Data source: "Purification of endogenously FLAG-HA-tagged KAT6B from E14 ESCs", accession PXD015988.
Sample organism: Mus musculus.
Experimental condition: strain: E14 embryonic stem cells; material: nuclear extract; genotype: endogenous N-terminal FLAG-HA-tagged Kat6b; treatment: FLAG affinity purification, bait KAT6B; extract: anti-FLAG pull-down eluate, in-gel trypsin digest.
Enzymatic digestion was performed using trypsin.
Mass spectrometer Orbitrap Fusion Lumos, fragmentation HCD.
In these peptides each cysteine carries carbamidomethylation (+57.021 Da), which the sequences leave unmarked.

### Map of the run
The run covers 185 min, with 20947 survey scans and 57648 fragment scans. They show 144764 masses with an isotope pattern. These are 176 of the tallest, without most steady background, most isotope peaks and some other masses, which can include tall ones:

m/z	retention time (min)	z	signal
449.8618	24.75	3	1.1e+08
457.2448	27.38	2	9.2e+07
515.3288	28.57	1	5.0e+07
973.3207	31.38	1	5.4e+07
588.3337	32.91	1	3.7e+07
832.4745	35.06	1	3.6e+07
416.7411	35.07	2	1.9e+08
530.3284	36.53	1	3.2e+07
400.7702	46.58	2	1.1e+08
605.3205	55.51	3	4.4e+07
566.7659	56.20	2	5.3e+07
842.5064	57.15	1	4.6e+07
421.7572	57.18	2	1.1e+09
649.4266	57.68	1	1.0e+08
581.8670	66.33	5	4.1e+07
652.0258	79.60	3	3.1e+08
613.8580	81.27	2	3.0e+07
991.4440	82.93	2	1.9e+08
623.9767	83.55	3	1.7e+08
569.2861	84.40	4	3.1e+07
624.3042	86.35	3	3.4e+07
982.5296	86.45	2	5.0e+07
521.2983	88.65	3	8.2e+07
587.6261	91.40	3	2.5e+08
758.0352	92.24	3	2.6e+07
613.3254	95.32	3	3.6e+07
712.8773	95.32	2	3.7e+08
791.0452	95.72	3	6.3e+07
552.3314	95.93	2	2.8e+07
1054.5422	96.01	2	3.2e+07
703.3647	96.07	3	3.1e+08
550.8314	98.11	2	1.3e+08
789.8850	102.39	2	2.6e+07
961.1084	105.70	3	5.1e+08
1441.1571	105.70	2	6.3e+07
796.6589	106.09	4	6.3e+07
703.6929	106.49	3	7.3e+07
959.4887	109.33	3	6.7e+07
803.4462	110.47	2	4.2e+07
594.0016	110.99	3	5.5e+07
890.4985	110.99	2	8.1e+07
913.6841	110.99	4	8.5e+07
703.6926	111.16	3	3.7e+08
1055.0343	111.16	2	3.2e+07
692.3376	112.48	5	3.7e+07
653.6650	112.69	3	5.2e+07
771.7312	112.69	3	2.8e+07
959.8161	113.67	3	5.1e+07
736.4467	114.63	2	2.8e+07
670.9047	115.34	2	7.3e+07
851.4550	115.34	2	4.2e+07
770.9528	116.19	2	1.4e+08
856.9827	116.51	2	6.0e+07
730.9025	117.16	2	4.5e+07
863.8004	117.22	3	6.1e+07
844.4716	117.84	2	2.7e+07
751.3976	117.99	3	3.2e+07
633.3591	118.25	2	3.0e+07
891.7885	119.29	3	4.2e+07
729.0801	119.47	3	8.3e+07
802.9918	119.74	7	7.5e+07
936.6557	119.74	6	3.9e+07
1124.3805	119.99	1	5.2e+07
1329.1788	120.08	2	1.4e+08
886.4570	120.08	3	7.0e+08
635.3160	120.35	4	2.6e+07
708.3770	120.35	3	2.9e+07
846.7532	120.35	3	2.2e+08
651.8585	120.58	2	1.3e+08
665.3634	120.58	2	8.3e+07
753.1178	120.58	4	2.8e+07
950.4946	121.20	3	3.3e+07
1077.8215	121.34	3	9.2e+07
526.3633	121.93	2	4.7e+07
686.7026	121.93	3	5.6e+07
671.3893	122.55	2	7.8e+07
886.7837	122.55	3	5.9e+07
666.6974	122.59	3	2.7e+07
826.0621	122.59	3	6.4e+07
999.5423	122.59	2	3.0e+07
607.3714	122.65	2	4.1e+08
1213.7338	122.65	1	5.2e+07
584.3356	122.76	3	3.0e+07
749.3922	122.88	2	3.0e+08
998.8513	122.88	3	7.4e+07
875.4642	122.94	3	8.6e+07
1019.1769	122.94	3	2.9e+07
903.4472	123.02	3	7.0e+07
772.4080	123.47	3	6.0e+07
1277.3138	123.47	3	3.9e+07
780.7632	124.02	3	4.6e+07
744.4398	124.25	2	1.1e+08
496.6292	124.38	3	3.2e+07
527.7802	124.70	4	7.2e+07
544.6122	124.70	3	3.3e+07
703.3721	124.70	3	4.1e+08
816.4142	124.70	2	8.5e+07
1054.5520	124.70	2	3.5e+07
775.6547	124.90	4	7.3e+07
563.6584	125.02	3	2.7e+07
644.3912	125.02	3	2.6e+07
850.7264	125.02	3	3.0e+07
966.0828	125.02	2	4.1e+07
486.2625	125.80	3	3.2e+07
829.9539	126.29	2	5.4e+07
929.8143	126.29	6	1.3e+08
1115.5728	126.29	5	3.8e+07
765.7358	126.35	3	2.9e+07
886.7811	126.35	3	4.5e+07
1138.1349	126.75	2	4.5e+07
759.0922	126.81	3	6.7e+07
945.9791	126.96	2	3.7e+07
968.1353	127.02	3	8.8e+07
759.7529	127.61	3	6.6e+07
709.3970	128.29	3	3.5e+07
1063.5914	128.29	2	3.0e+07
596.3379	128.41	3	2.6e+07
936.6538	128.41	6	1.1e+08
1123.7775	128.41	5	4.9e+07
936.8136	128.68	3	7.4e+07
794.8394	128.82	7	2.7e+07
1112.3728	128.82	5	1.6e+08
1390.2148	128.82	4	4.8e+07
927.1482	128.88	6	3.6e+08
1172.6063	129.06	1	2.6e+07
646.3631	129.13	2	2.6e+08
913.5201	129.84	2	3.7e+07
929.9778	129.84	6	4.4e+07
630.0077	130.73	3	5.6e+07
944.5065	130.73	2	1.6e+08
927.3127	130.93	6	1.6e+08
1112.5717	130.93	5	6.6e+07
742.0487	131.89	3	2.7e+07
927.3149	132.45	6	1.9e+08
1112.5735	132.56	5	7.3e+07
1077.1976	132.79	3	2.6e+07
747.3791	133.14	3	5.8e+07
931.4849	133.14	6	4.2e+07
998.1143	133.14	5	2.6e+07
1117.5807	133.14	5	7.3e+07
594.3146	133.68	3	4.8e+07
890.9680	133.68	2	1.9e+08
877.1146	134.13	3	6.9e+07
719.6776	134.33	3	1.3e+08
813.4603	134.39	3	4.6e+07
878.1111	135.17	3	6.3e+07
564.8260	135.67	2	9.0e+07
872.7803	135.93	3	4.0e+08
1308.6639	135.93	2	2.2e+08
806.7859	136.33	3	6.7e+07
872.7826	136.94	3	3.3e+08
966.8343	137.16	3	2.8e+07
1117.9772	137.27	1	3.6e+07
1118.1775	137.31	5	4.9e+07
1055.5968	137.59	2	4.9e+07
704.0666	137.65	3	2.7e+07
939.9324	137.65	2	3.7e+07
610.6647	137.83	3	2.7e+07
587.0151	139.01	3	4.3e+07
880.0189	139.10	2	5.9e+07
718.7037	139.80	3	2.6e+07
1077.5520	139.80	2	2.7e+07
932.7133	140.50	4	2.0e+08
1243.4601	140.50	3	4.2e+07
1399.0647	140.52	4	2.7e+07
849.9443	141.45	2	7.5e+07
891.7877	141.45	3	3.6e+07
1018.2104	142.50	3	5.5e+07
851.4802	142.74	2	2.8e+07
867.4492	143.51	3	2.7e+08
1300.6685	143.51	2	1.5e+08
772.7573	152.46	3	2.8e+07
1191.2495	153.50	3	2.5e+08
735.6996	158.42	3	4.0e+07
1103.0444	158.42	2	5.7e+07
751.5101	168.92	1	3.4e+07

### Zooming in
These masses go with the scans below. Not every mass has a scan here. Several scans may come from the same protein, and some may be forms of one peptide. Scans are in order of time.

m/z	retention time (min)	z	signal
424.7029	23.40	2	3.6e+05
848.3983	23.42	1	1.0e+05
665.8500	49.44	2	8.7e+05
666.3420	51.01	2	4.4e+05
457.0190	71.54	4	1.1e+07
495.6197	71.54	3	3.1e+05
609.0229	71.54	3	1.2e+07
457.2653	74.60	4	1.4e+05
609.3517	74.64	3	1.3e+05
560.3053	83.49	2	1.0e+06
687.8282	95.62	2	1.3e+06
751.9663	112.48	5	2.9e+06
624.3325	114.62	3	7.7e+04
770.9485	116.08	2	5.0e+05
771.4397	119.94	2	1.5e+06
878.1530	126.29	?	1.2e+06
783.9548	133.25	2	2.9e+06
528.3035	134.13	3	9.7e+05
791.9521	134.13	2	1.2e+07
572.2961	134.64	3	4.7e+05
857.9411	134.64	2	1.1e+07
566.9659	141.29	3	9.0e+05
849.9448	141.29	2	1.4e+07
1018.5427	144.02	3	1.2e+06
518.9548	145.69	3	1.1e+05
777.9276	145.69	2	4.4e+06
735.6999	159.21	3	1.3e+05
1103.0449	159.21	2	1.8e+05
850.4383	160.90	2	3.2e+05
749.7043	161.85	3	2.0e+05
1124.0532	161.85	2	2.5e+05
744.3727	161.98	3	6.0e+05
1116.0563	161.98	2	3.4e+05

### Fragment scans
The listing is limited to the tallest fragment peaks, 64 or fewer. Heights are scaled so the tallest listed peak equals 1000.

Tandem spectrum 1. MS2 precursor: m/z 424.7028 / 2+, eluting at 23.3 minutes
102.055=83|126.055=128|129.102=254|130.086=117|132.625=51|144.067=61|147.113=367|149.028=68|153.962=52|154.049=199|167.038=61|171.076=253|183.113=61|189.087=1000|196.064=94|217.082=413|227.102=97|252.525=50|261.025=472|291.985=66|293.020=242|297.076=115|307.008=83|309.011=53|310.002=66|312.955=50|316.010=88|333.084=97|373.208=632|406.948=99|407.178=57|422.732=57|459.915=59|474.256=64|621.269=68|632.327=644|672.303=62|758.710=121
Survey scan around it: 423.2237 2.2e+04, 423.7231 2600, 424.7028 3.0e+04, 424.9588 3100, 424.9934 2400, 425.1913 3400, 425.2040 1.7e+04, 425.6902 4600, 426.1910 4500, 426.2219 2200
Suggested sequence: SEGTTPEK - 0.95
Assigned peaks: 147.113 -> y1, 373.208 -> y3, 474.256 -> y4, 632.327 -> y6, 217.082 -> b2, 129.102 -> y1-H2O, 130.086 -> y1-NH3, 189.087 -> a2, 227.102 -> internal PE, 102.055 -> immonium E

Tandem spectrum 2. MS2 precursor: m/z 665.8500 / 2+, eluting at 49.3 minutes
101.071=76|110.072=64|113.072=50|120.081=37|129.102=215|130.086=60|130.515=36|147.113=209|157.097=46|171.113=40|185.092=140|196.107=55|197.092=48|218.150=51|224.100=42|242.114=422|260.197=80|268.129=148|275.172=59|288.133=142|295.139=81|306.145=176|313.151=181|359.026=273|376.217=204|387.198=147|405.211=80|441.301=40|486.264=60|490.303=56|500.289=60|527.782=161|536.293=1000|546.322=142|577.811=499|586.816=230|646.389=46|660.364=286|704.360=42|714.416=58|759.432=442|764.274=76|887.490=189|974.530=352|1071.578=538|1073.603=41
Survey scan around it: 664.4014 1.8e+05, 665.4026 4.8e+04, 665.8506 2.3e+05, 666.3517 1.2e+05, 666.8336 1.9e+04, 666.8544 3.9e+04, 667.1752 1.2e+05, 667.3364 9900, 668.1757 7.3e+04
Suggested sequence: ASTPSQVNGITGAK - 0.99
Assigned peaks: 147.113 -> y1, 218.150 -> y2, 275.172 -> y3, 376.217 -> y4, 546.322 -> y6, 660.364 -> y7, 759.432 -> y8, 887.490 -> y9, 974.530 -> y10, 1071.578 -> y11, 536.293 -> y11^2+, 586.816 -> y12^2+, 129.102 -> y1-H2O, 130.086 -> y1-NH3, 527.782 -> y11-NH3^2+, 577.811 -> y12-H2O^2+, 242.114 -> b3-H2O, 157.097 -> internal PS-CO, 171.113 -> internal GI, 185.092 -> internal PS, 295.139 -> internal PSQ-H2O, 313.151 -> internal PSQ, 101.071 -> immonium Q

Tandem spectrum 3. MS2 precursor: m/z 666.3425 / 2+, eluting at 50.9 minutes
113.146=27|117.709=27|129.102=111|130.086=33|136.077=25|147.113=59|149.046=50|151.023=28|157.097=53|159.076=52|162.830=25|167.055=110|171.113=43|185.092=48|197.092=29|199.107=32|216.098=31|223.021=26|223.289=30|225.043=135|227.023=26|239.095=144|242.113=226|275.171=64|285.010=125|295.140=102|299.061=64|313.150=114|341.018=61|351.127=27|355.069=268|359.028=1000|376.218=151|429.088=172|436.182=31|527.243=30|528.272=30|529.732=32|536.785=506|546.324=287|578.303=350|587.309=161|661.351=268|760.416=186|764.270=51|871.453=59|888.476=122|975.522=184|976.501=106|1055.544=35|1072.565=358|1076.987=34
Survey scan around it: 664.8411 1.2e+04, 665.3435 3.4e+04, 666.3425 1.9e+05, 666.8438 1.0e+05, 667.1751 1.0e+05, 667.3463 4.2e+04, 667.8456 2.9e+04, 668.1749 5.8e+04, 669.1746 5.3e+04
Relative to scan 2, this peptide measures about 0.98 Da heavier. Recurring here: that scan's y1, y3, y4 and y6. Shifted by that mass, divided by the ion's charge: that scan's y7 to 661.351, y8 to 760.416, y9 to 888.476, y11 to 1072.565, y11^2+ to 536.785.
Suggested sequence: ASTPSQVN(+0.98)GITGAK - 0.99
Assigned peaks: 147.113 -> y1, 275.171 -> y3, 376.218 -> y4, 546.324 -> y6, 661.351 -> y7, 760.416 -> y8, 888.476 -> y9, 1072.565 -> y11, 536.785 -> y11^2+, 587.309 -> y12^2+, 159.076 -> b2, 129.102 -> y1-H2O, 130.086 -> y1-NH3, 871.453 -> y9-NH3, 1055.544 -> y11-NH3, 528.272 -> y11-NH3^2+, 578.303 -> y12-H2O^2+, 242.113 -> b3-H2O, 157.097 -> internal PS-CO, 171.113 -> internal GI, 185.092 -> internal PS, 199.107 -> internal TP, 216.098 -> internal SQ, 295.140 -> internal PSQ-H2O, 313.150 -> internal PSQ, 527.243 -> internal PSQVN(+0.98)

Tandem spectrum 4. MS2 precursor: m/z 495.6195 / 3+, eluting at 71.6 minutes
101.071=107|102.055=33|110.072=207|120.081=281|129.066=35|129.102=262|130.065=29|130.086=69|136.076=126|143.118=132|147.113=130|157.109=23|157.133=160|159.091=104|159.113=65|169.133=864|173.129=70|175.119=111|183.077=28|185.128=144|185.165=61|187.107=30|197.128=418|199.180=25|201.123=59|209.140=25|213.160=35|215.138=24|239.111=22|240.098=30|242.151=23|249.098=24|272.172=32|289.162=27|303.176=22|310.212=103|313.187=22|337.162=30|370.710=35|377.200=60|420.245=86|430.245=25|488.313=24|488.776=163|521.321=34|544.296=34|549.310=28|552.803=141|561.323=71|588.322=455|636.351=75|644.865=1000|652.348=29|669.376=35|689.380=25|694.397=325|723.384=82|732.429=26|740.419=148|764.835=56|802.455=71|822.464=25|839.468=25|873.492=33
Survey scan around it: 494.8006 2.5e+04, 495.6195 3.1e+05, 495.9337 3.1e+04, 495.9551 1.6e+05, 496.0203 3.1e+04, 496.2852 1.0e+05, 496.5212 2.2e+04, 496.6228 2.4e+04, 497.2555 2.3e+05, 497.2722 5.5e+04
Suggested sequence: PVLAQHVAGPSRPR - 0.99
Assigned peaks: 175.119 -> y1, 272.172 -> y2, 669.376 -> y6, 740.419 -> y7, 370.710 -> y7^2+, 420.245 -> y8^2+, 488.776 -> y9^2+, 552.803 -> y10^2+, 588.322 -> y11^2+, 644.865 -> y12^2+, 430.245 -> y12^3+, 694.397 -> y13^2+, 197.128 -> b2, 310.212 -> b3, 873.492 -> b9, 157.109 -> y1-H2O, 652.348 -> y6-NH3, 723.384 -> y7-NH3, 822.464 -> y8-NH3, 544.296 -> y10-NH3^2+, 636.351 -> y12-NH3^2+, 169.133 -> a2, 129.066 -> internal AG, 157.133 -> internal LA-CO, 185.128 -> internal LA, 185.165 -> internal VL-CO, 213.160 -> internal VL, 313.187 -> internal LAQ, 337.162 -> internal AQH, 101.071 -> immonium Q, 110.072 -> immonium H

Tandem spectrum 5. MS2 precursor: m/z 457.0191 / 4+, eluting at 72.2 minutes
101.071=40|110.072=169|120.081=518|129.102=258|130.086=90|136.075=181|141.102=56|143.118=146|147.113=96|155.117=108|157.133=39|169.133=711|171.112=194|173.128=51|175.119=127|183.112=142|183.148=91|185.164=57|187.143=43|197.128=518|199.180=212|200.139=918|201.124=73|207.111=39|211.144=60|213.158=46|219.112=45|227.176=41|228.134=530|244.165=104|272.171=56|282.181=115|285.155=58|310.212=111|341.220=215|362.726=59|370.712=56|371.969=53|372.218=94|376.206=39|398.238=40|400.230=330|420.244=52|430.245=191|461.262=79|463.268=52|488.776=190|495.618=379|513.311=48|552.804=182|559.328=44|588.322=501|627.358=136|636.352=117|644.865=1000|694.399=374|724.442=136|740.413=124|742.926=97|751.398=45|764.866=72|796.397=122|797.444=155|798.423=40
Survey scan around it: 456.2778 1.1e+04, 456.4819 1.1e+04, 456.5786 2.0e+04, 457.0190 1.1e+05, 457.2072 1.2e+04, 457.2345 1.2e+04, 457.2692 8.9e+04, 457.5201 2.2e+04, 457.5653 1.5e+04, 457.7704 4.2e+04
Relative to scan 4, this peptide measures about 340.21 Da heavier. The two peak together, so the shorter may have broken off the longer in the ion source. Shared peaks include that scan's y7^2+, y8^2+, y9^2+, y10^2+, y11^2+, y12^2+, y12^3+ and y13^2+.
Suggested sequence: NLLPVLAQHVAGPSRPR - 0.99
Assigned peaks: 175.119 -> y1, 272.171 -> y2, 740.413 -> y7, 370.712 -> y7^2+, 420.244 -> y8^2+, 488.776 -> y9^2+, 552.804 -> y10^2+, 588.322 -> y11^2+, 644.865 -> y12^2+, 430.245 -> y12^3+, 694.399 -> y13^2+, 463.268 -> y13^3+, 742.926 -> y14^2+, 495.618 -> y14^3+, 371.969 -> y14^4+, 228.134 -> b2, 341.220 -> b3, 636.352 -> y12-NH3^2+, 200.139 -> a2, 143.118 -> internal VA-CO, 169.133 -> internal PV-CO, 171.112 -> internal VA, 183.148 -> internal LP-CO, 185.164 -> internal VL-CO, 197.128 -> internal PV, 199.180 -> internal LL-CO, 211.144 -> internal LP, 213.158 -> internal VL, 227.176 -> internal LL, 310.212 -> internal LPV, 101.071 -> immonium Q, 110.072 -> immonium H, 372.218 -> y14^4+ iso1

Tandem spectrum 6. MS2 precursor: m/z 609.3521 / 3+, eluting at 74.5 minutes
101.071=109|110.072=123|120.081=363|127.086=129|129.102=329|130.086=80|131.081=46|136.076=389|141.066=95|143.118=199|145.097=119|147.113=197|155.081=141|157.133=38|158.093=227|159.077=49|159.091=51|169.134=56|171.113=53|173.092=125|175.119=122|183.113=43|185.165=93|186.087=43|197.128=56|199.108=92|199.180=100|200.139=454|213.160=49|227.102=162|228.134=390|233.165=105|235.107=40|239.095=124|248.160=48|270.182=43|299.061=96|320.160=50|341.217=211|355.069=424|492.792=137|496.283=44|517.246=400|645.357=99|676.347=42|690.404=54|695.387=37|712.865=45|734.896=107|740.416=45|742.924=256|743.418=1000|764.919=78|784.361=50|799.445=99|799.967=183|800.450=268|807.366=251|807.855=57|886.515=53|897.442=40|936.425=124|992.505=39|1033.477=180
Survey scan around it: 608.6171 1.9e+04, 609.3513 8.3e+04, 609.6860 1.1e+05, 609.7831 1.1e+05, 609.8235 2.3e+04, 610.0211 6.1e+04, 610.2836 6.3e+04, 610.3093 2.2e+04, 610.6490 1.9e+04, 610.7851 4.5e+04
Against scan 5, the neutral mass is about 0.99 Da heavier. The peaks in common include scan 5's b2, b3, y1 and y7. Moved by the same mass, divided by the ion's charge: scan 5's y12^2+ to 645.357, y14^2+ to 743.418.
Suggested sequence: NLLPVLAQ(+0.98)HVAGPSRPR - 0.60
Assigned peaks: 175.119 -> y1, 740.416 -> y7, 645.357 -> y12^2+, 743.418 -> y14^2+, 799.967 -> y15^2+, 228.134 -> b2, 341.217 -> b3, 158.093 -> y1-NH3, 200.139 -> a2, 110.072 -> immonium H

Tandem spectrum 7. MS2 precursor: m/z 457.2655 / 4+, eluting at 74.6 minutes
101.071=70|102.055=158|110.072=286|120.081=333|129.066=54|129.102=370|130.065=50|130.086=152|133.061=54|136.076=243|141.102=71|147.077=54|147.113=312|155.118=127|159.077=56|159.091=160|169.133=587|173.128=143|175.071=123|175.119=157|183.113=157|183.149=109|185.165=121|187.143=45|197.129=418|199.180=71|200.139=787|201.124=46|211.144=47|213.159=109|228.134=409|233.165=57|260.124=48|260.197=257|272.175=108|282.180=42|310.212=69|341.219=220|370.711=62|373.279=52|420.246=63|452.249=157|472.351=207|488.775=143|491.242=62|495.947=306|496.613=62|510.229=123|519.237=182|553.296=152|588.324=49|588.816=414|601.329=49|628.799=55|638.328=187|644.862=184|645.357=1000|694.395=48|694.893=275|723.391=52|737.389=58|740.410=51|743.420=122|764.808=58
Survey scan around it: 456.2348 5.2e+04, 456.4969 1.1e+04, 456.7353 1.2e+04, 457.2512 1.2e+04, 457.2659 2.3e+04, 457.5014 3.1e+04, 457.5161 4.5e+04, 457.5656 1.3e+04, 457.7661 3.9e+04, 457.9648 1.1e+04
Against scan 5, this peptide measures about 0.99 Da heavier. Shared peaks include scan 5's b2, b3, y1, y2, y7, y7^2+, y8^2+ and y9^2+. Shifted by that mass, divided by the ion's charge: scan 5's y10^2+ to 553.296, y11^2+ to 588.816, y12^2+ to 645.357, y13^2+ to 694.893, y14^2+ to 743.420.
Suggested sequence: NLLPVLAQ(+0.98)HVAGPSRPR - 0.98
Assigned peaks: 175.119 -> y1, 272.175 -> y2, 740.410 -> y7, 370.711 -> y7^2+, 420.246 -> y8^2+, 488.775 -> y9^2+, 553.296 -> y10^2+, 588.816 -> y11^2+, 645.357 -> y12^2+, 694.893 -> y13^2+, 743.420 -> y14^2+, 495.947 -> y14^3+, 228.134 -> b2, 341.219 -> b3, 723.391 -> y7-NH3, 200.139 -> a2, 101.071 -> internal AG-CO, 129.066 -> internal AG, 169.133 -> internal PV-CO, 183.149 -> internal LP-CO, 185.165 -> internal VL-CO, 197.129 -> internal PV, 211.144 -> internal LP, 213.159 -> internal VL, 310.212 -> internal LPV, 110.072 -> immonium H

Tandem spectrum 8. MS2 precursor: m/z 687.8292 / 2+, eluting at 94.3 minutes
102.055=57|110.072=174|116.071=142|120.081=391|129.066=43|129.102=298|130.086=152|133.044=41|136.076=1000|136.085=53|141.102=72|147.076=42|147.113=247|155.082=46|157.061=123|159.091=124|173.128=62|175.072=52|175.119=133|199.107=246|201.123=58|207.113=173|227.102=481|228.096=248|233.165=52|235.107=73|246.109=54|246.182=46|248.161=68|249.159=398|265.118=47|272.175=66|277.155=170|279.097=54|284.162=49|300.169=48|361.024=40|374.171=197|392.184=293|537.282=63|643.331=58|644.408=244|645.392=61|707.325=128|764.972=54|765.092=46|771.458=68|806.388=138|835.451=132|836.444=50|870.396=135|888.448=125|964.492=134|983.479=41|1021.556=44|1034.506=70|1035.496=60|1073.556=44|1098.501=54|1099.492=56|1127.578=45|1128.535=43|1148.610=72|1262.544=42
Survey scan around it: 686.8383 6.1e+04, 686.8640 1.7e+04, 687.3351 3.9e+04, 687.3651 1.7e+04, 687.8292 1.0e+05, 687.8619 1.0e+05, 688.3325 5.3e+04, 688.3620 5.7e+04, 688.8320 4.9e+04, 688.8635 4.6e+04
Suggested sequence: LYDLYWQAM(+15.99)R - 0.99
Assigned peaks: 175.119 -> y1, 707.325 -> y5, 870.396 -> y6, 983.479 -> y7, 1098.501 -> y8, 277.155 -> b2, 392.184 -> b3, 643.331 -> y5-CH4SO, 1034.506 -> y8-CH4SO, 374.171 -> b3-H2O, 1035.496 -> b8-H2O, 249.159 -> a2, 136.076 -> immonium Y, 159.091 -> immonium W

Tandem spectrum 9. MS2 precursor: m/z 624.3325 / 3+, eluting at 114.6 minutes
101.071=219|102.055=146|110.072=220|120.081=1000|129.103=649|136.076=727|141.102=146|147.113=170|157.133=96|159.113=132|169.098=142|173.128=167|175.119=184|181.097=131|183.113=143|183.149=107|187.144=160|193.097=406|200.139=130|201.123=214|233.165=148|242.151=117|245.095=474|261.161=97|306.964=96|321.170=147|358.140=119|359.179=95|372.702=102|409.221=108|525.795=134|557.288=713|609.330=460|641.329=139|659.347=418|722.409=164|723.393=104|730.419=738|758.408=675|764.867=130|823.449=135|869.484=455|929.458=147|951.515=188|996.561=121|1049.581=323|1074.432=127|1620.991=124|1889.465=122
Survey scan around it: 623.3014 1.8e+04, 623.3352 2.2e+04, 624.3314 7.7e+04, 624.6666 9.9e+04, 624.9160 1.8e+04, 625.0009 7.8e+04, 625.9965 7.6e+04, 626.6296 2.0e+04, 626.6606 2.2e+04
Suggested sequence: RNSSLTVPM(+15.99)FLSLFSR - 0.90
Assigned peaks: 175.119 -> y1, 409.221 -> y3, 609.330 -> y5, 722.409 -> y6, 869.484 -> y7, 557.288 -> y9^2+, 659.347 -> b6, 758.408 -> b7, 641.329 -> b6-H2O, 321.170 -> b6-H2O^2+, 730.419 -> a7, 120.081 -> immonium F

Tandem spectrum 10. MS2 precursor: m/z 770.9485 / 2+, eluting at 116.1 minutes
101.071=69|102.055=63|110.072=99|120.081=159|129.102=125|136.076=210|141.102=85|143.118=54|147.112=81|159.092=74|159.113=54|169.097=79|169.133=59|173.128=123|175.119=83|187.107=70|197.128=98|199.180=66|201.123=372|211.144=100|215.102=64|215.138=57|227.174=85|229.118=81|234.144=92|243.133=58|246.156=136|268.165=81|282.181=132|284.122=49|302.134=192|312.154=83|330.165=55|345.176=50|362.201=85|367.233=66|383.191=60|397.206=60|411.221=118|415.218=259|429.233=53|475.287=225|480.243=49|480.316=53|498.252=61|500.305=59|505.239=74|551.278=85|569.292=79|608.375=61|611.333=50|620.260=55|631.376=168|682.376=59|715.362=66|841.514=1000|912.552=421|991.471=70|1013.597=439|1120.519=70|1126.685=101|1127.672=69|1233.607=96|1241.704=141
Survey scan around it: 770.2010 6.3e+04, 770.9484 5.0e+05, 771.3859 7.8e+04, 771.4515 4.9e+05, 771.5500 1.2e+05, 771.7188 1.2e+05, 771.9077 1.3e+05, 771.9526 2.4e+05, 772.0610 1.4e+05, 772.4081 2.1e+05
Suggested sequence: LSVDLTAPLGVLQSK - 0.99
Assigned peaks: 147.112 -> y1, 234.144 -> y2, 362.201 -> y3, 475.287 -> y4, 631.376 -> y6, 841.514 -> y8, 912.552 -> y9, 1013.597 -> y10, 1126.685 -> y11, 1241.704 -> y12, 201.123 -> b2, 415.218 -> b4, 129.102 -> y1-H2O, 345.176 -> y3-NH3, 282.181 -> b3-H2O, 397.206 -> b4-H2O, 611.333 -> b6-H2O, 682.376 -> b7-H2O, 173.128 -> a2, 141.102 -> internal AP-CO, 159.113 -> internal SV-CO, 169.097 -> internal AP, 187.107 -> internal SV, 197.128 -> internal LT-H2O, 211.144 -> internal PL, 215.102 -> internal VD, 215.138 -> internal LT, 229.118 -> internal DL, 268.165 -> internal PLG, 284.122 -> internal SVD-H2O, 302.134 -> internal SVD, 312.154 -> internal DLT-H2O, 330.165 -> internal DLT, 367.233 -> internal PLGV, 429.233 -> internal VDLT, 480.316 -> internal PLGVL, 608.375 -> internal PLGVLQ, 101.071 -> immonium Q

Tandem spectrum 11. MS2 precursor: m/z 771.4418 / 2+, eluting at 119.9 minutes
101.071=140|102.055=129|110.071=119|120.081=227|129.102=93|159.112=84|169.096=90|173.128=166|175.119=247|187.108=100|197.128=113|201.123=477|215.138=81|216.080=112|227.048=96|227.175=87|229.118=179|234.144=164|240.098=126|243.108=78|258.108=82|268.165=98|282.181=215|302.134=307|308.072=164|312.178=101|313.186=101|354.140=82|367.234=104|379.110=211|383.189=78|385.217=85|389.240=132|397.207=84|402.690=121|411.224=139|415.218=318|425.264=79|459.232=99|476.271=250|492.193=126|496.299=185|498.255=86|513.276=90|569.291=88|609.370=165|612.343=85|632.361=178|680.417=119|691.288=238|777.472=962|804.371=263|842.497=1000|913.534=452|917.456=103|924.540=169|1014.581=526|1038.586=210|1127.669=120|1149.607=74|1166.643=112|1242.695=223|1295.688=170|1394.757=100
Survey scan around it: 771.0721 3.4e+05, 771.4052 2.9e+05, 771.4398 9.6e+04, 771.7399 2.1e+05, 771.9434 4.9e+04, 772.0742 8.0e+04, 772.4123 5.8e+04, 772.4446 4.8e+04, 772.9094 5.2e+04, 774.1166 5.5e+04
Relative to scan 10, the neutral mass is about 0.99 Da heavier. The peaks in common include that scan's b2, b4 and y2. Shifted by that mass: that scan's y4 to 476.271, y6 to 632.361, y8 to 842.497, y9 to 913.534, y10 to 1014.581.
Suggested sequence: LSVDLTAPLGVLQ(+0.98)SK - 0.98
Assigned peaks: 234.144 -> y2, 476.271 -> y4, 632.361 -> y6, 842.497 -> y8, 913.534 -> y9, 1014.581 -> y10, 1127.669 -> y11, 1242.695 -> y12, 201.123 -> b2, 415.218 -> b4, 129.102 -> y1-H2O, 282.181 -> b3-H2O, 397.207 -> b4-H2O, 173.128 -> a2, 268.165 -> internal PLG, 302.134 -> internal SVD, 367.234 -> internal PLGV

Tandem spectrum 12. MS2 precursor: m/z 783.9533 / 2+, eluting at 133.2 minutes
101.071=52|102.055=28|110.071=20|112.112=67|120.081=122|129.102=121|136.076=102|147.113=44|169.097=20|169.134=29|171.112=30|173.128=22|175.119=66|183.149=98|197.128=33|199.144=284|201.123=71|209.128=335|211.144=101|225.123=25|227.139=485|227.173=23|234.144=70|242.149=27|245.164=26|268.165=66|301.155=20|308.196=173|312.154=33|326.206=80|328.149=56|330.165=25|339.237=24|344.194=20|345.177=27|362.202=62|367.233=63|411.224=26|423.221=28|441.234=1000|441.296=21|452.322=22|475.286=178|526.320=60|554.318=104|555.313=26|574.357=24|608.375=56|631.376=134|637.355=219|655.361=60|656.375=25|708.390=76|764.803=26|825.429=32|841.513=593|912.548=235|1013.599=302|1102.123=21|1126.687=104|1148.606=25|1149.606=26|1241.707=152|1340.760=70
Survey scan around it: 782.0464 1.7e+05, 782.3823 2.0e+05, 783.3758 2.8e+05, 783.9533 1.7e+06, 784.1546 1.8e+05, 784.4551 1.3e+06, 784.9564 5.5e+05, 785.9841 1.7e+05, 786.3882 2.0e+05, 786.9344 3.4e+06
Compared with scan 10, this peptide measures about 26.01 Da heavier. Shared peaks include scan 10's y3, y4, y6, y8, y9, y10, y11 and y12. Shifted by that mass: that scan's b2 to 227.139, b4 to 441.234.
Suggested sequence: (+26.02)-LSVDLTAPLGVLQSK - 0.85
Assigned peaks: 147.113 -> y1, 234.144 -> y2, 362.202 -> y3, 475.286 -> y4, 574.357 -> y5, 631.376 -> y6, 841.513 -> y8, 912.548 -> y9, 1013.599 -> y10, 1126.687 -> y11, 1241.707 -> y12, 227.139 -> b2, 326.206 -> b3, 441.234 -> b4, 554.318 -> b5, 655.361 -> b6, 129.102 -> y1-H2O, 344.194 -> y3-H2O, 345.177 -> y3-NH3, 209.128 -> b2-H2O, 308.196 -> b3-H2O, 423.221 -> b4-H2O, 637.355 -> b6-H2O, 708.390 -> b7-H2O, 112.112 -> a1, 199.144 -> a2, 526.320 -> a5, 169.097 -> internal AP, 171.112 -> internal LG, 183.149 -> internal PL-CO, 211.144 -> internal PL, 242.149 -> internal LQ, 268.165 -> internal PLG, 312.154 -> internal DLT-H2O, 330.165 -> internal DLT, 367.233 -> internal PLGV, 608.375 -> internal PLGVLQ, 101.071 -> immonium Q

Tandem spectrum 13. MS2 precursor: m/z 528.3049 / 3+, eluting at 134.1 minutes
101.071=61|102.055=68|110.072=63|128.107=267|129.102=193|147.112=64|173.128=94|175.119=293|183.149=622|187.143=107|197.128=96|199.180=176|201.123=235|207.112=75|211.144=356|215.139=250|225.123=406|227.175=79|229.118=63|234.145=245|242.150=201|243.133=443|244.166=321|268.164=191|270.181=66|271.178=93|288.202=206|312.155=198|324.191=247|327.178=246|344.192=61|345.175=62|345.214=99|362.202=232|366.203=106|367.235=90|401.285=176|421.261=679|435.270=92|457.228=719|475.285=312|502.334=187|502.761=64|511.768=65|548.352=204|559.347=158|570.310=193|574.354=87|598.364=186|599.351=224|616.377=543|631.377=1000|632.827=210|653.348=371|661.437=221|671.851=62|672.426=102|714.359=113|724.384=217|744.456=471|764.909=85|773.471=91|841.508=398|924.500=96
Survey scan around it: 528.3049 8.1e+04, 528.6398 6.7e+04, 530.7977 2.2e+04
Compared with scan 10, the neutral mass is about 42.01 Da heavier. Recurring here: scan 10's y1, y2, y3, y4, y6 and y8. Shifted by that mass: that scan's b2 to 243.133, b4 to 457.228.
Suggested sequence: (+42.01)-LSVDLTAPLGVLQSK - 0.85
Assigned peaks: 147.112 -> y1, 234.145 -> y2, 362.202 -> y3, 475.285 -> y4, 574.354 -> y5, 631.377 -> y6, 744.456 -> y7, 841.508 -> y8, 421.261 -> y8^2+, 243.133 -> b2, 457.228 -> b4, 570.310 -> b5, 129.102 -> y1-H2O, 344.192 -> y3-H2O, 345.175 -> y3-NH3, 225.123 -> b2-H2O, 324.191 -> b3-H2O, 653.348 -> b6-H2O, 724.384 -> b7-H2O, 128.107 -> a1, 215.139 -> a2, 183.149 -> internal PL-CO, 201.123 -> internal DL-CO, 211.144 -> internal PL, 229.118 -> internal DL, 242.150 -> internal LQ, 268.164 -> internal PLG, 270.181 -> internal LGV, 367.235 -> internal PLGV, 101.071 -> immonium Q

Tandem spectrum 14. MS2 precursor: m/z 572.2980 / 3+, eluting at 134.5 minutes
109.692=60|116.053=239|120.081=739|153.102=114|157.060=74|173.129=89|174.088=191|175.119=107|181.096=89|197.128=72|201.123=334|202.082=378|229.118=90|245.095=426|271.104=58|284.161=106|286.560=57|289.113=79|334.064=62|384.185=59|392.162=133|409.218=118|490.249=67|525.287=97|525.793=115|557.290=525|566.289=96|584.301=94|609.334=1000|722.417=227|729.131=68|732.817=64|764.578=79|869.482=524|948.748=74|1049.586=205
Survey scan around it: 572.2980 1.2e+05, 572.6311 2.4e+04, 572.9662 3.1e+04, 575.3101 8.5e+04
Against scan 9, the neutral mass is about 156.10 Da lighter. Recurring here: that scan's y1, y3, y5, y6, y7 and y9^2+.
Suggested sequence: NSSLTVPM(+15.99)FLSLFSR - 0.99
Assigned peaks: 175.119 -> y1, 409.218 -> y3, 609.334 -> y5, 722.417 -> y6, 869.482 -> y7, 557.290 -> y9^2+, 202.082 -> b2, 289.113 -> b3, 271.104 -> b3-H2O, 384.185 -> b4-H2O, 584.301 -> b6-H2O, 174.088 -> a2, 566.289 -> precursor-H2O^3+, 173.129 -> internal SL-CO, 197.128 -> internal VP, 201.123 -> internal SL, 245.095 -> internal PM(+15.99), 392.162 -> internal PM(+15.99)F, 120.081 -> immonium F

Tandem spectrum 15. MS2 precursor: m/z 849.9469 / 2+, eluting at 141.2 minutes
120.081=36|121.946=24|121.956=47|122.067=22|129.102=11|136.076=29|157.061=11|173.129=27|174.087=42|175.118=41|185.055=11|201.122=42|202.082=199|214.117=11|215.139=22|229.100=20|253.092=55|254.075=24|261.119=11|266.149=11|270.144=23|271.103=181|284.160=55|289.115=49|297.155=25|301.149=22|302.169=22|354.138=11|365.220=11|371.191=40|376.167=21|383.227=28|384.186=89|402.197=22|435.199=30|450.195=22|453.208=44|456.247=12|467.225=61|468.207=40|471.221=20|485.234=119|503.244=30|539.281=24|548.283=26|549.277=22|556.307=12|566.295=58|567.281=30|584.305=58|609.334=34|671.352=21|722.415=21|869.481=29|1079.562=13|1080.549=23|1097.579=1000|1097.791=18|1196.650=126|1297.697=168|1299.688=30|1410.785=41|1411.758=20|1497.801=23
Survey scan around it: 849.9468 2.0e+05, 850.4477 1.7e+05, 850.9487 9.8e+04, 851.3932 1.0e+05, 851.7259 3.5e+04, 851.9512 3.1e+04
Relative to scan 14, the neutral mass is about 15.99 Da lighter. Shared peaks include scan 14's b2, b3, y1, y5, y6 and y7.
Suggested sequence: NSSLTVPMFLSLFSR - 0.99
Assigned peaks: 175.118 -> y1, 609.334 -> y5, 722.415 -> y6, 869.481 -> y7, 1097.579 -> y9, 1196.650 -> y10, 1297.697 -> y11, 1410.785 -> y12, 1497.801 -> y13, 202.082 -> b2, 289.115 -> b3, 402.197 -> b4, 503.244 -> b5, 1079.562 -> y9-H2O, 1080.549 -> y9-NH3, 185.055 -> b2-NH3, 271.103 -> b3-H2O, 384.186 -> b4-H2O, 485.234 -> b5-H2O, 584.305 -> b6-H2O, 174.087 -> a2, 261.119 -> a3, 173.129 -> internal SL-CO, 201.122 -> internal SL, 215.139 -> internal LT, 229.100 -> internal PM, 284.160 -> internal SLT-H2O, 302.169 -> internal SLT, 376.167 -> internal PMF, 120.081 -> immonium F

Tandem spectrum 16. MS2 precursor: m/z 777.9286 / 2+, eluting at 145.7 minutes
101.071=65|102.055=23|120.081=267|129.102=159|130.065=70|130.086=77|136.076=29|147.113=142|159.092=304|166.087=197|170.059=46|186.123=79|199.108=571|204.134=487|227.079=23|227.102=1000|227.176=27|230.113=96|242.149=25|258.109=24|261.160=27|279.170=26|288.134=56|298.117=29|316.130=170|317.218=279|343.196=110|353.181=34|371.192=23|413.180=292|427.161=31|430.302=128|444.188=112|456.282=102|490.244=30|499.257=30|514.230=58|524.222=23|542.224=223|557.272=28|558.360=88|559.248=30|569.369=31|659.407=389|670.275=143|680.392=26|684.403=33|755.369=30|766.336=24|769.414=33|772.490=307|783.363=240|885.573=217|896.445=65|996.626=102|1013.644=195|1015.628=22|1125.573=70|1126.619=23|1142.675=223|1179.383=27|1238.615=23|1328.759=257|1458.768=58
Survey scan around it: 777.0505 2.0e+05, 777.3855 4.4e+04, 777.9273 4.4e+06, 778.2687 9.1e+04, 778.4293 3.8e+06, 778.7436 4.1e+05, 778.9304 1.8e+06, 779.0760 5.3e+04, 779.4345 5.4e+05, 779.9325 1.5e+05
Suggested sequence: PEWEQLITQLLGK - 0.99
Assigned peaks: 147.113 -> y1, 204.134 -> y2, 317.218 -> y3, 430.302 -> y4, 558.360 -> y5, 659.407 -> y6, 772.490 -> y7, 885.573 -> y8, 1142.675 -> y10, 1328.759 -> y11, 227.102 -> b2, 413.180 -> b3, 542.224 -> b4, 670.275 -> b5, 783.363 -> b6, 896.445 -> b7, 129.102 -> y1-H2O, 130.086 -> y1-NH3, 186.123 -> y2-H2O, 766.336 -> b6-NH3, 199.108 -> a2, 514.230 -> a4, 755.369 -> a6, 769.414 -> precursor-NH3^2+, 227.176 -> internal LI, 230.113 -> internal TQ, 242.149 -> internal QL, 258.109 -> internal EQ, 288.134 -> internal EW-CO, 298.117 -> internal EW-H2O, 316.130 -> internal EW, 343.196 -> internal ITQ, 353.181 -> internal EQL-H2O, 371.192 -> internal EQL, 444.188 -> internal WEQ, 456.282 -> internal QLIT, 557.272 -> internal WEQL, 101.071 -> immonium Q, 102.055 -> immonium E, 159.092 -> immonium W

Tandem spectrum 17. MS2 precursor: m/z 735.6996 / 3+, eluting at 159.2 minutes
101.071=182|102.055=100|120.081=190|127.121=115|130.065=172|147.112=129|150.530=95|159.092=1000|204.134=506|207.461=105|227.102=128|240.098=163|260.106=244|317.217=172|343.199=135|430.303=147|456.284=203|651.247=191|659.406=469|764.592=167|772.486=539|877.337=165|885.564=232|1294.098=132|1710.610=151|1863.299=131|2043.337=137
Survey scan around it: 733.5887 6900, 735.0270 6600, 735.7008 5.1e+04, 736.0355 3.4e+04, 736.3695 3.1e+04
Compared with scan 16, this peptide measures about 650.23 Da heavier. The peaks in common include that scan's y1, y2, y3, y4, y6, y7 and y8. Shifted by that mass: that scan's b2 to 877.337 (b7 here).
Suggested sequence: VCFEDPEWEQLITQLLGK - 0.99
Assigned peaks: 147.112 -> y1, 204.134 -> y2, 317.217 -> y3, 430.303 -> y4, 659.406 -> y6, 772.486 -> y7, 885.564 -> y8, 260.106 -> b2, 651.247 -> b5, 877.337 -> b7, 227.102 -> internal PE, 343.199 -> internal ITQ, 101.071 -> immonium Q, 102.055 -> immonium E, 120.081 -> immonium F, 159.092 -> immonium W

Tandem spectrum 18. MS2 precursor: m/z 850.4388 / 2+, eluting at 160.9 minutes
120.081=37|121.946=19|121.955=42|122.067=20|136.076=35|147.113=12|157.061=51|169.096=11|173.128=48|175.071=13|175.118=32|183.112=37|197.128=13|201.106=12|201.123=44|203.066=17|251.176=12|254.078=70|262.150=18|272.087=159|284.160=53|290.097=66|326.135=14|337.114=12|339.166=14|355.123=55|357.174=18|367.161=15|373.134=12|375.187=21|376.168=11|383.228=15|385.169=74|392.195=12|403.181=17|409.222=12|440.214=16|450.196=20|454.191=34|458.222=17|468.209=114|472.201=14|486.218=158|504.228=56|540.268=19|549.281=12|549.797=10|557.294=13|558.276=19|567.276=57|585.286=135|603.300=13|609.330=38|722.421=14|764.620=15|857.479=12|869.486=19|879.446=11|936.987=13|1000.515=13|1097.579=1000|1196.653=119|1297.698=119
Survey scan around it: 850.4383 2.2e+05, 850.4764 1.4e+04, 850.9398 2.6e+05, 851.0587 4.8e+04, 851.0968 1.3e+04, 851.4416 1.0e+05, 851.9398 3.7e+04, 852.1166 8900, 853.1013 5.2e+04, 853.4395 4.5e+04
Against scan 15, the neutral mass is about 0.98 Da heavier. Shared peaks include that scan's y1, y5, y6, y7, y9, y10 and y11. Moved by the same mass: that scan's b2 to 203.066, b3 to 290.097, b4 to 403.181, b5 to 504.228.
Suggested sequence: N(+0.98)SSLTVPMFLSLFSR - 0.99
Assigned peaks: 175.118 -> y1, 262.150 -> y2, 409.222 -> y3, 609.330 -> y5, 722.421 -> y6, 869.486 -> y7, 1000.515 -> y8, 1097.579 -> y9, 1196.653 -> y10, 1297.698 -> y11, 203.066 -> b2, 290.097 -> b3, 403.181 -> b4, 504.228 -> b5, 603.300 -> b6, 392.195 -> y3-NH3, 272.087 -> b3-H2O, 385.169 -> b4-H2O, 486.218 -> b5-H2O, 585.286 -> b6-H2O, 175.071 -> a2, 375.187 -> a4, 173.128 -> internal SL-CO, 183.112 -> internal SL-H2O, 197.128 -> internal VP, 201.123 -> internal SL, 376.168 -> internal PMF, 120.081 -> immonium F

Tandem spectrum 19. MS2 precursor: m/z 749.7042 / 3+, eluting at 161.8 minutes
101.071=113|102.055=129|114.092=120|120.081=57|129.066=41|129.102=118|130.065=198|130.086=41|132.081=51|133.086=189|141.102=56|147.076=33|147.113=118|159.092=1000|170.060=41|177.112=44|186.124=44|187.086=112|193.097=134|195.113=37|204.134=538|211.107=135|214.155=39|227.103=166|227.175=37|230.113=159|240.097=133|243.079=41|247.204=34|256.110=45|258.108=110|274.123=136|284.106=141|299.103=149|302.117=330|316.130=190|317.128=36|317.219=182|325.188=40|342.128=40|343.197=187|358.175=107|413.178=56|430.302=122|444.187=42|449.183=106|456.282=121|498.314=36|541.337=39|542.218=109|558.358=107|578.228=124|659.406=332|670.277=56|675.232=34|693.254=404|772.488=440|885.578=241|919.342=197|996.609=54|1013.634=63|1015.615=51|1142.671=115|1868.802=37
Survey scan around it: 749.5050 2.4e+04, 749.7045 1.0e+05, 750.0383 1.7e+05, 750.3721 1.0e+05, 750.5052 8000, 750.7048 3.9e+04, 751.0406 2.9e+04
Against scan 17, this peptide measures about 42.01 Da heavier. Recurring here: scan 17's y1, y2, y3, y4, y6, y7 and y8. Shifted by that mass: scan 17's b2 to 302.117, b5 to 693.254, b7 to 919.342.
Suggested sequence: (+42.01)-VCFEDPEWEQLITQLLGK - 0.90
Assigned peaks: 147.113 -> y1, 204.134 -> y2, 317.219 -> y3, 430.302 -> y4, 558.358 -> y5, 659.406 -> y6, 772.488 -> y7, 885.578 -> y8, 1013.634 -> y9, 1142.671 -> y10, 302.117 -> b2, 449.183 -> b3, 578.228 -> b4, 693.254 -> b5, 919.342 -> b7, 129.102 -> y1-H2O, 130.086 -> y1-NH3, 186.124 -> y2-H2O, 541.337 -> y5-NH3, 996.609 -> y9-NH3, 498.314 -> y9-H2O^2+, 284.106 -> b2-H2O, 114.092 -> a1, 274.123 -> a2, 227.103 -> internal PE, 227.175 -> internal LI, 230.113 -> internal TQ, 240.097 -> internal EQ-H2O, 258.108 -> internal EQ, 316.130 -> internal EW, 325.188 -> internal ITQ-H2O, 342.128 -> internal EDP, 343.197 -> internal ITQ, 413.178 -> internal PEW, 444.187 -> internal WEQ, 456.282 -> internal QLIT, 101.071 -> immonium Q, 102.055 -> immonium E, 120.081 -> immonium F, 159.092 -> immonium W

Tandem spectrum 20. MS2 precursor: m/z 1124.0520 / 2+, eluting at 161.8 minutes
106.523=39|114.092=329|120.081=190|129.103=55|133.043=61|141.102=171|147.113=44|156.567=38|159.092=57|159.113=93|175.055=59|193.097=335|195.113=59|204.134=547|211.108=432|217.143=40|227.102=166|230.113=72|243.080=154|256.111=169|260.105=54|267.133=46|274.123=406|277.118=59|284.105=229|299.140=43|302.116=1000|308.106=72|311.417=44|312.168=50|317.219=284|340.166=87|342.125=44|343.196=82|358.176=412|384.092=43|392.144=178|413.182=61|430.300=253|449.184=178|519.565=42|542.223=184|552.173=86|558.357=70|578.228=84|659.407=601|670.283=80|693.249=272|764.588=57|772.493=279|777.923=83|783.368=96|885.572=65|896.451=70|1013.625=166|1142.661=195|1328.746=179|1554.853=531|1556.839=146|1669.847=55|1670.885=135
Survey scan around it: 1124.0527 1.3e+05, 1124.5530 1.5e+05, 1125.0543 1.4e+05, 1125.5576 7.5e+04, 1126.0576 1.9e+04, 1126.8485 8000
Same neutral mass as scan 19, in a different charge state and at about the same time. Shared peaks include scan 19's y3, y4, y5, y6, y7, y8, y9 and y10.
Suggested sequence: (+42.01)-VCFEDPEWEQLITQLLGK - 0.85
Assigned peaks: 147.113 -> y1, 204.134 -> y2, 317.219 -> y3, 430.300 -> y4, 558.357 -> y5, 659.407 -> y6, 772.493 -> y7, 885.572 -> y8, 1013.625 -> y9, 1142.661 -> y10, 1328.746 -> y11, 1554.853 -> y13, 777.923 -> y13^2+, 1669.847 -> y14, 302.116 -> b2, 449.184 -> b3, 578.228 -> b4, 693.249 -> b5, 129.103 -> y1-H2O, 284.105 -> b2-H2O, 114.092 -> a1, 274.123 -> a2, 227.102 -> internal PE, 230.113 -> internal TQ, 277.118 -> internal FE, 308.106 -> internal CF, 343.196 -> internal ITQ, 392.144 -> internal FED, 413.182 -> internal PEW, 542.223 -> internal PEWE, 552.173 -> internal CFED, 670.283 -> internal PEWEQ, 783.368 -> internal PEWEQL, 120.081 -> immonium F, 133.043 -> immonium C(cam), 159.092 -> immonium W

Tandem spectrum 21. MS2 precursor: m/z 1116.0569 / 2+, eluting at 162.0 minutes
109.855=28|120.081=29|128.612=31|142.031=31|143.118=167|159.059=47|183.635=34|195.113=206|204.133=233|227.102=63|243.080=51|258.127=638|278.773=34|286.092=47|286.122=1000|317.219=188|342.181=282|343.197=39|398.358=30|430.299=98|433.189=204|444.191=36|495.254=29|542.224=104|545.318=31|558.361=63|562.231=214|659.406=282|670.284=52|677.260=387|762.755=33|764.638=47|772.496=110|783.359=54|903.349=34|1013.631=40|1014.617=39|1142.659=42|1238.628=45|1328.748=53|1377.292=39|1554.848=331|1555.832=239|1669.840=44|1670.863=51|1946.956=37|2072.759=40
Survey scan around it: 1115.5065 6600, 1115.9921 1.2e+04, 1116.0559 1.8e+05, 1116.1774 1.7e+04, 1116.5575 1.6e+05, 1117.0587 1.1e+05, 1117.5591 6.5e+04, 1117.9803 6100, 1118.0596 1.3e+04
Compared with scan 17, the neutral mass is about 26.02 Da heavier. Recurring here: that scan's y2, y3, y4, y6 and y7. Moved by the same mass: that scan's b2 to 286.122, b5 to 677.260, b7 to 903.349.
Suggested sequence: (+26.02)-VCFEDPEWEQLITQLLGK - 0.90
Assigned peaks: 204.133 -> y2, 317.219 -> y3, 430.299 -> y4, 558.361 -> y5, 659.406 -> y6, 772.496 -> y7, 1013.631 -> y9, 1142.659 -> y10, 1328.748 -> y11, 1554.848 -> y13, 286.122 -> b2, 433.189 -> b3, 562.231 -> b4, 677.260 -> b5, 903.349 -> b7, 258.127 -> a2, 227.102 -> internal PE, 343.197 -> internal ITQ, 542.224 -> internal PEWE, 670.284 -> internal PEWEQ, 120.081 -> immonium F

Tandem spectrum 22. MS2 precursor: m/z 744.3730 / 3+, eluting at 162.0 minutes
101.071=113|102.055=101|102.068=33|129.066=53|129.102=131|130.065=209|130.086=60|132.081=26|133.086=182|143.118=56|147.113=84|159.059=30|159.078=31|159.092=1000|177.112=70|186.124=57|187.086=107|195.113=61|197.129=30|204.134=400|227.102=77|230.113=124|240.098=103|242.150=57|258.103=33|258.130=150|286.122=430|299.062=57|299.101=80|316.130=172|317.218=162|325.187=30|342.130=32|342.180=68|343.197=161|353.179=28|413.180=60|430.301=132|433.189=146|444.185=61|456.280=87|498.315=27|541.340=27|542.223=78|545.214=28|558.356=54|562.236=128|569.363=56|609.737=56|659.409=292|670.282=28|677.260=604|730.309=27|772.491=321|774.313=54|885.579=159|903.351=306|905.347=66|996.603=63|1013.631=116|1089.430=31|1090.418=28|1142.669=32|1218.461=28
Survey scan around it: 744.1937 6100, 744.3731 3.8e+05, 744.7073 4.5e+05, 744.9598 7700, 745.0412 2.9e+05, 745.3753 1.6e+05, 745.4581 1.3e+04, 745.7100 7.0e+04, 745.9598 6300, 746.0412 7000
Same neutral mass as scan 21, at another charge and at about the same time. The peaks in common include scan 21's y2, y3, y4, y5, y6, y7, y9 and y10.
Suggested sequence: (+26.02)-VCFEDPEWEQLITQLLGK - 0.90
Assigned peaks: 147.113 -> y1, 204.134 -> y2, 317.218 -> y3, 430.301 -> y4, 558.356 -> y5, 659.409 -> y6, 772.491 -> y7, 885.579 -> y8, 1013.631 -> y9, 1142.669 -> y10, 286.122 -> b2, 433.189 -> b3, 562.236 -> b4, 677.260 -> b5, 774.313 -> b6, 903.351 -> b7, 1089.430 -> b8, 1218.461 -> b9, 129.102 -> y1-H2O, 130.086 -> y1-NH3, 186.124 -> y2-H2O, 541.340 -> y5-NH3, 996.603 -> y9-NH3, 498.315 -> y9-H2O^2+, 258.130 -> a2, 227.102 -> internal PE, 230.113 -> internal TQ, 242.150 -> internal QL, 316.130 -> internal EW, 325.187 -> internal ITQ-H2O, 342.130 -> internal EDP, 343.197 -> internal ITQ, 413.180 -> internal PEW, 444.185 -> internal WEQ, 456.280 -> internal QLIT, 542.223 -> internal PEWE, 670.282 -> internal PEWEQ, 101.071 -> immonium Q, 102.055 -> immonium E, 159.092 -> immonium W

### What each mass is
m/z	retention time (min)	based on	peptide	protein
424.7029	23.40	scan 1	SEGTTPEK	Mybbp1a
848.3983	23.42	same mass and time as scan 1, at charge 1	SEGTTPEK	Mybbp1a
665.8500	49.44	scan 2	ASTPSQVNGITGAK	Mybbp1a
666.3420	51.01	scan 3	ASTPSQVN(+0.98)GITGAK	Mybbp1a
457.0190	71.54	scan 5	NLLPVLAQHVAGPSRPR	Mybbp1a
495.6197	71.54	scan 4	PVLAQHVAGPSRPR	Mybbp1a
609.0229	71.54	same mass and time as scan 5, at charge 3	NLLPVLAQHVAGPSRPR	Mybbp1a
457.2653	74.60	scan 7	NLLPVLAQ(+0.98)HVAGPSRPR	Mybbp1a
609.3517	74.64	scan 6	NLLPVLAQ(+0.98)HVAGPSRPR (uncertain)	Mybbp1a, if the peptide is right
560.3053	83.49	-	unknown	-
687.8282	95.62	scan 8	LYDLYWQAM(+15.99)R	Mybbp1a
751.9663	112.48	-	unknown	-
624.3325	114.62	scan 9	RNSSLTVPM(+15.99)FLSLFSR	Mybbp1a
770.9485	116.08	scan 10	LSVDLTAPLGVLQSK	Mybbp1a
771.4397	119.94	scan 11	LSVDLTAPLGVLQ(+0.98)SK	Mybbp1a
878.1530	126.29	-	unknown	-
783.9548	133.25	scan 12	(+26.02)-LSVDLTAPLGVLQSK	Mybbp1a
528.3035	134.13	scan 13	(+42.01)-LSVDLTAPLGVLQSK	Mybbp1a
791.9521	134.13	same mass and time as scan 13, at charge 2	(+42.01)-LSVDLTAPLGVLQSK	Mybbp1a
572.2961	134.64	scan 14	NSSLTVPM(+15.99)FLSLFSR	Mybbp1a
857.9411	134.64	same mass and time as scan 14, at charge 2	NSSLTVPM(+15.99)FLSLFSR	Mybbp1a
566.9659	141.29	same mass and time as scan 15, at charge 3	NSSLTVPMFLSLFSR	Mybbp1a
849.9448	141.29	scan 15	NSSLTVPMFLSLFSR	Mybbp1a
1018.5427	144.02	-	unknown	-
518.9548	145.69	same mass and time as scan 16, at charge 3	PEWEQLITQLLGK	Mybbp1a
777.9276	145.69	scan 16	PEWEQLITQLLGK	Mybbp1a
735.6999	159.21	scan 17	VCFEDPEWEQLITQLLGK	Mybbp1a
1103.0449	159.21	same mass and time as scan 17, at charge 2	VCFEDPEWEQLITQLLGK	Mybbp1a
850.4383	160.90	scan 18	N(+0.98)SSLTVPMFLSLFSR	Mybbp1a
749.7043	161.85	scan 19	(+42.01)-VCFEDPEWEQLITQLLGK	Mybbp1a
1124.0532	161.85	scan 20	(+42.01)-VCFEDPEWEQLITQLLGK	Mybbp1a
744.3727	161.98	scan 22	(+26.02)-VCFEDPEWEQLITQLLGK	Mybbp1a
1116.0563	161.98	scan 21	(+26.02)-VCFEDPEWEQLITQLLGK	Mybbp1a

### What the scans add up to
- Scans 1, 2, 3, 4, 5, 7, 8, 9, 10, 11, 12, 13, 14, 15, 16, 17, 18, 19, 20, 21 and 22: 10 peptides of Myb-binding protein 1A (Mybbp1a, Q7TPV4). These scans cover residues 984-999, 1006-1022, 1042-1059, 1098-1112, 1132-1141, 1187-1194 and 1230-1243 of its 1344 residues. Scan 6 may belong here too.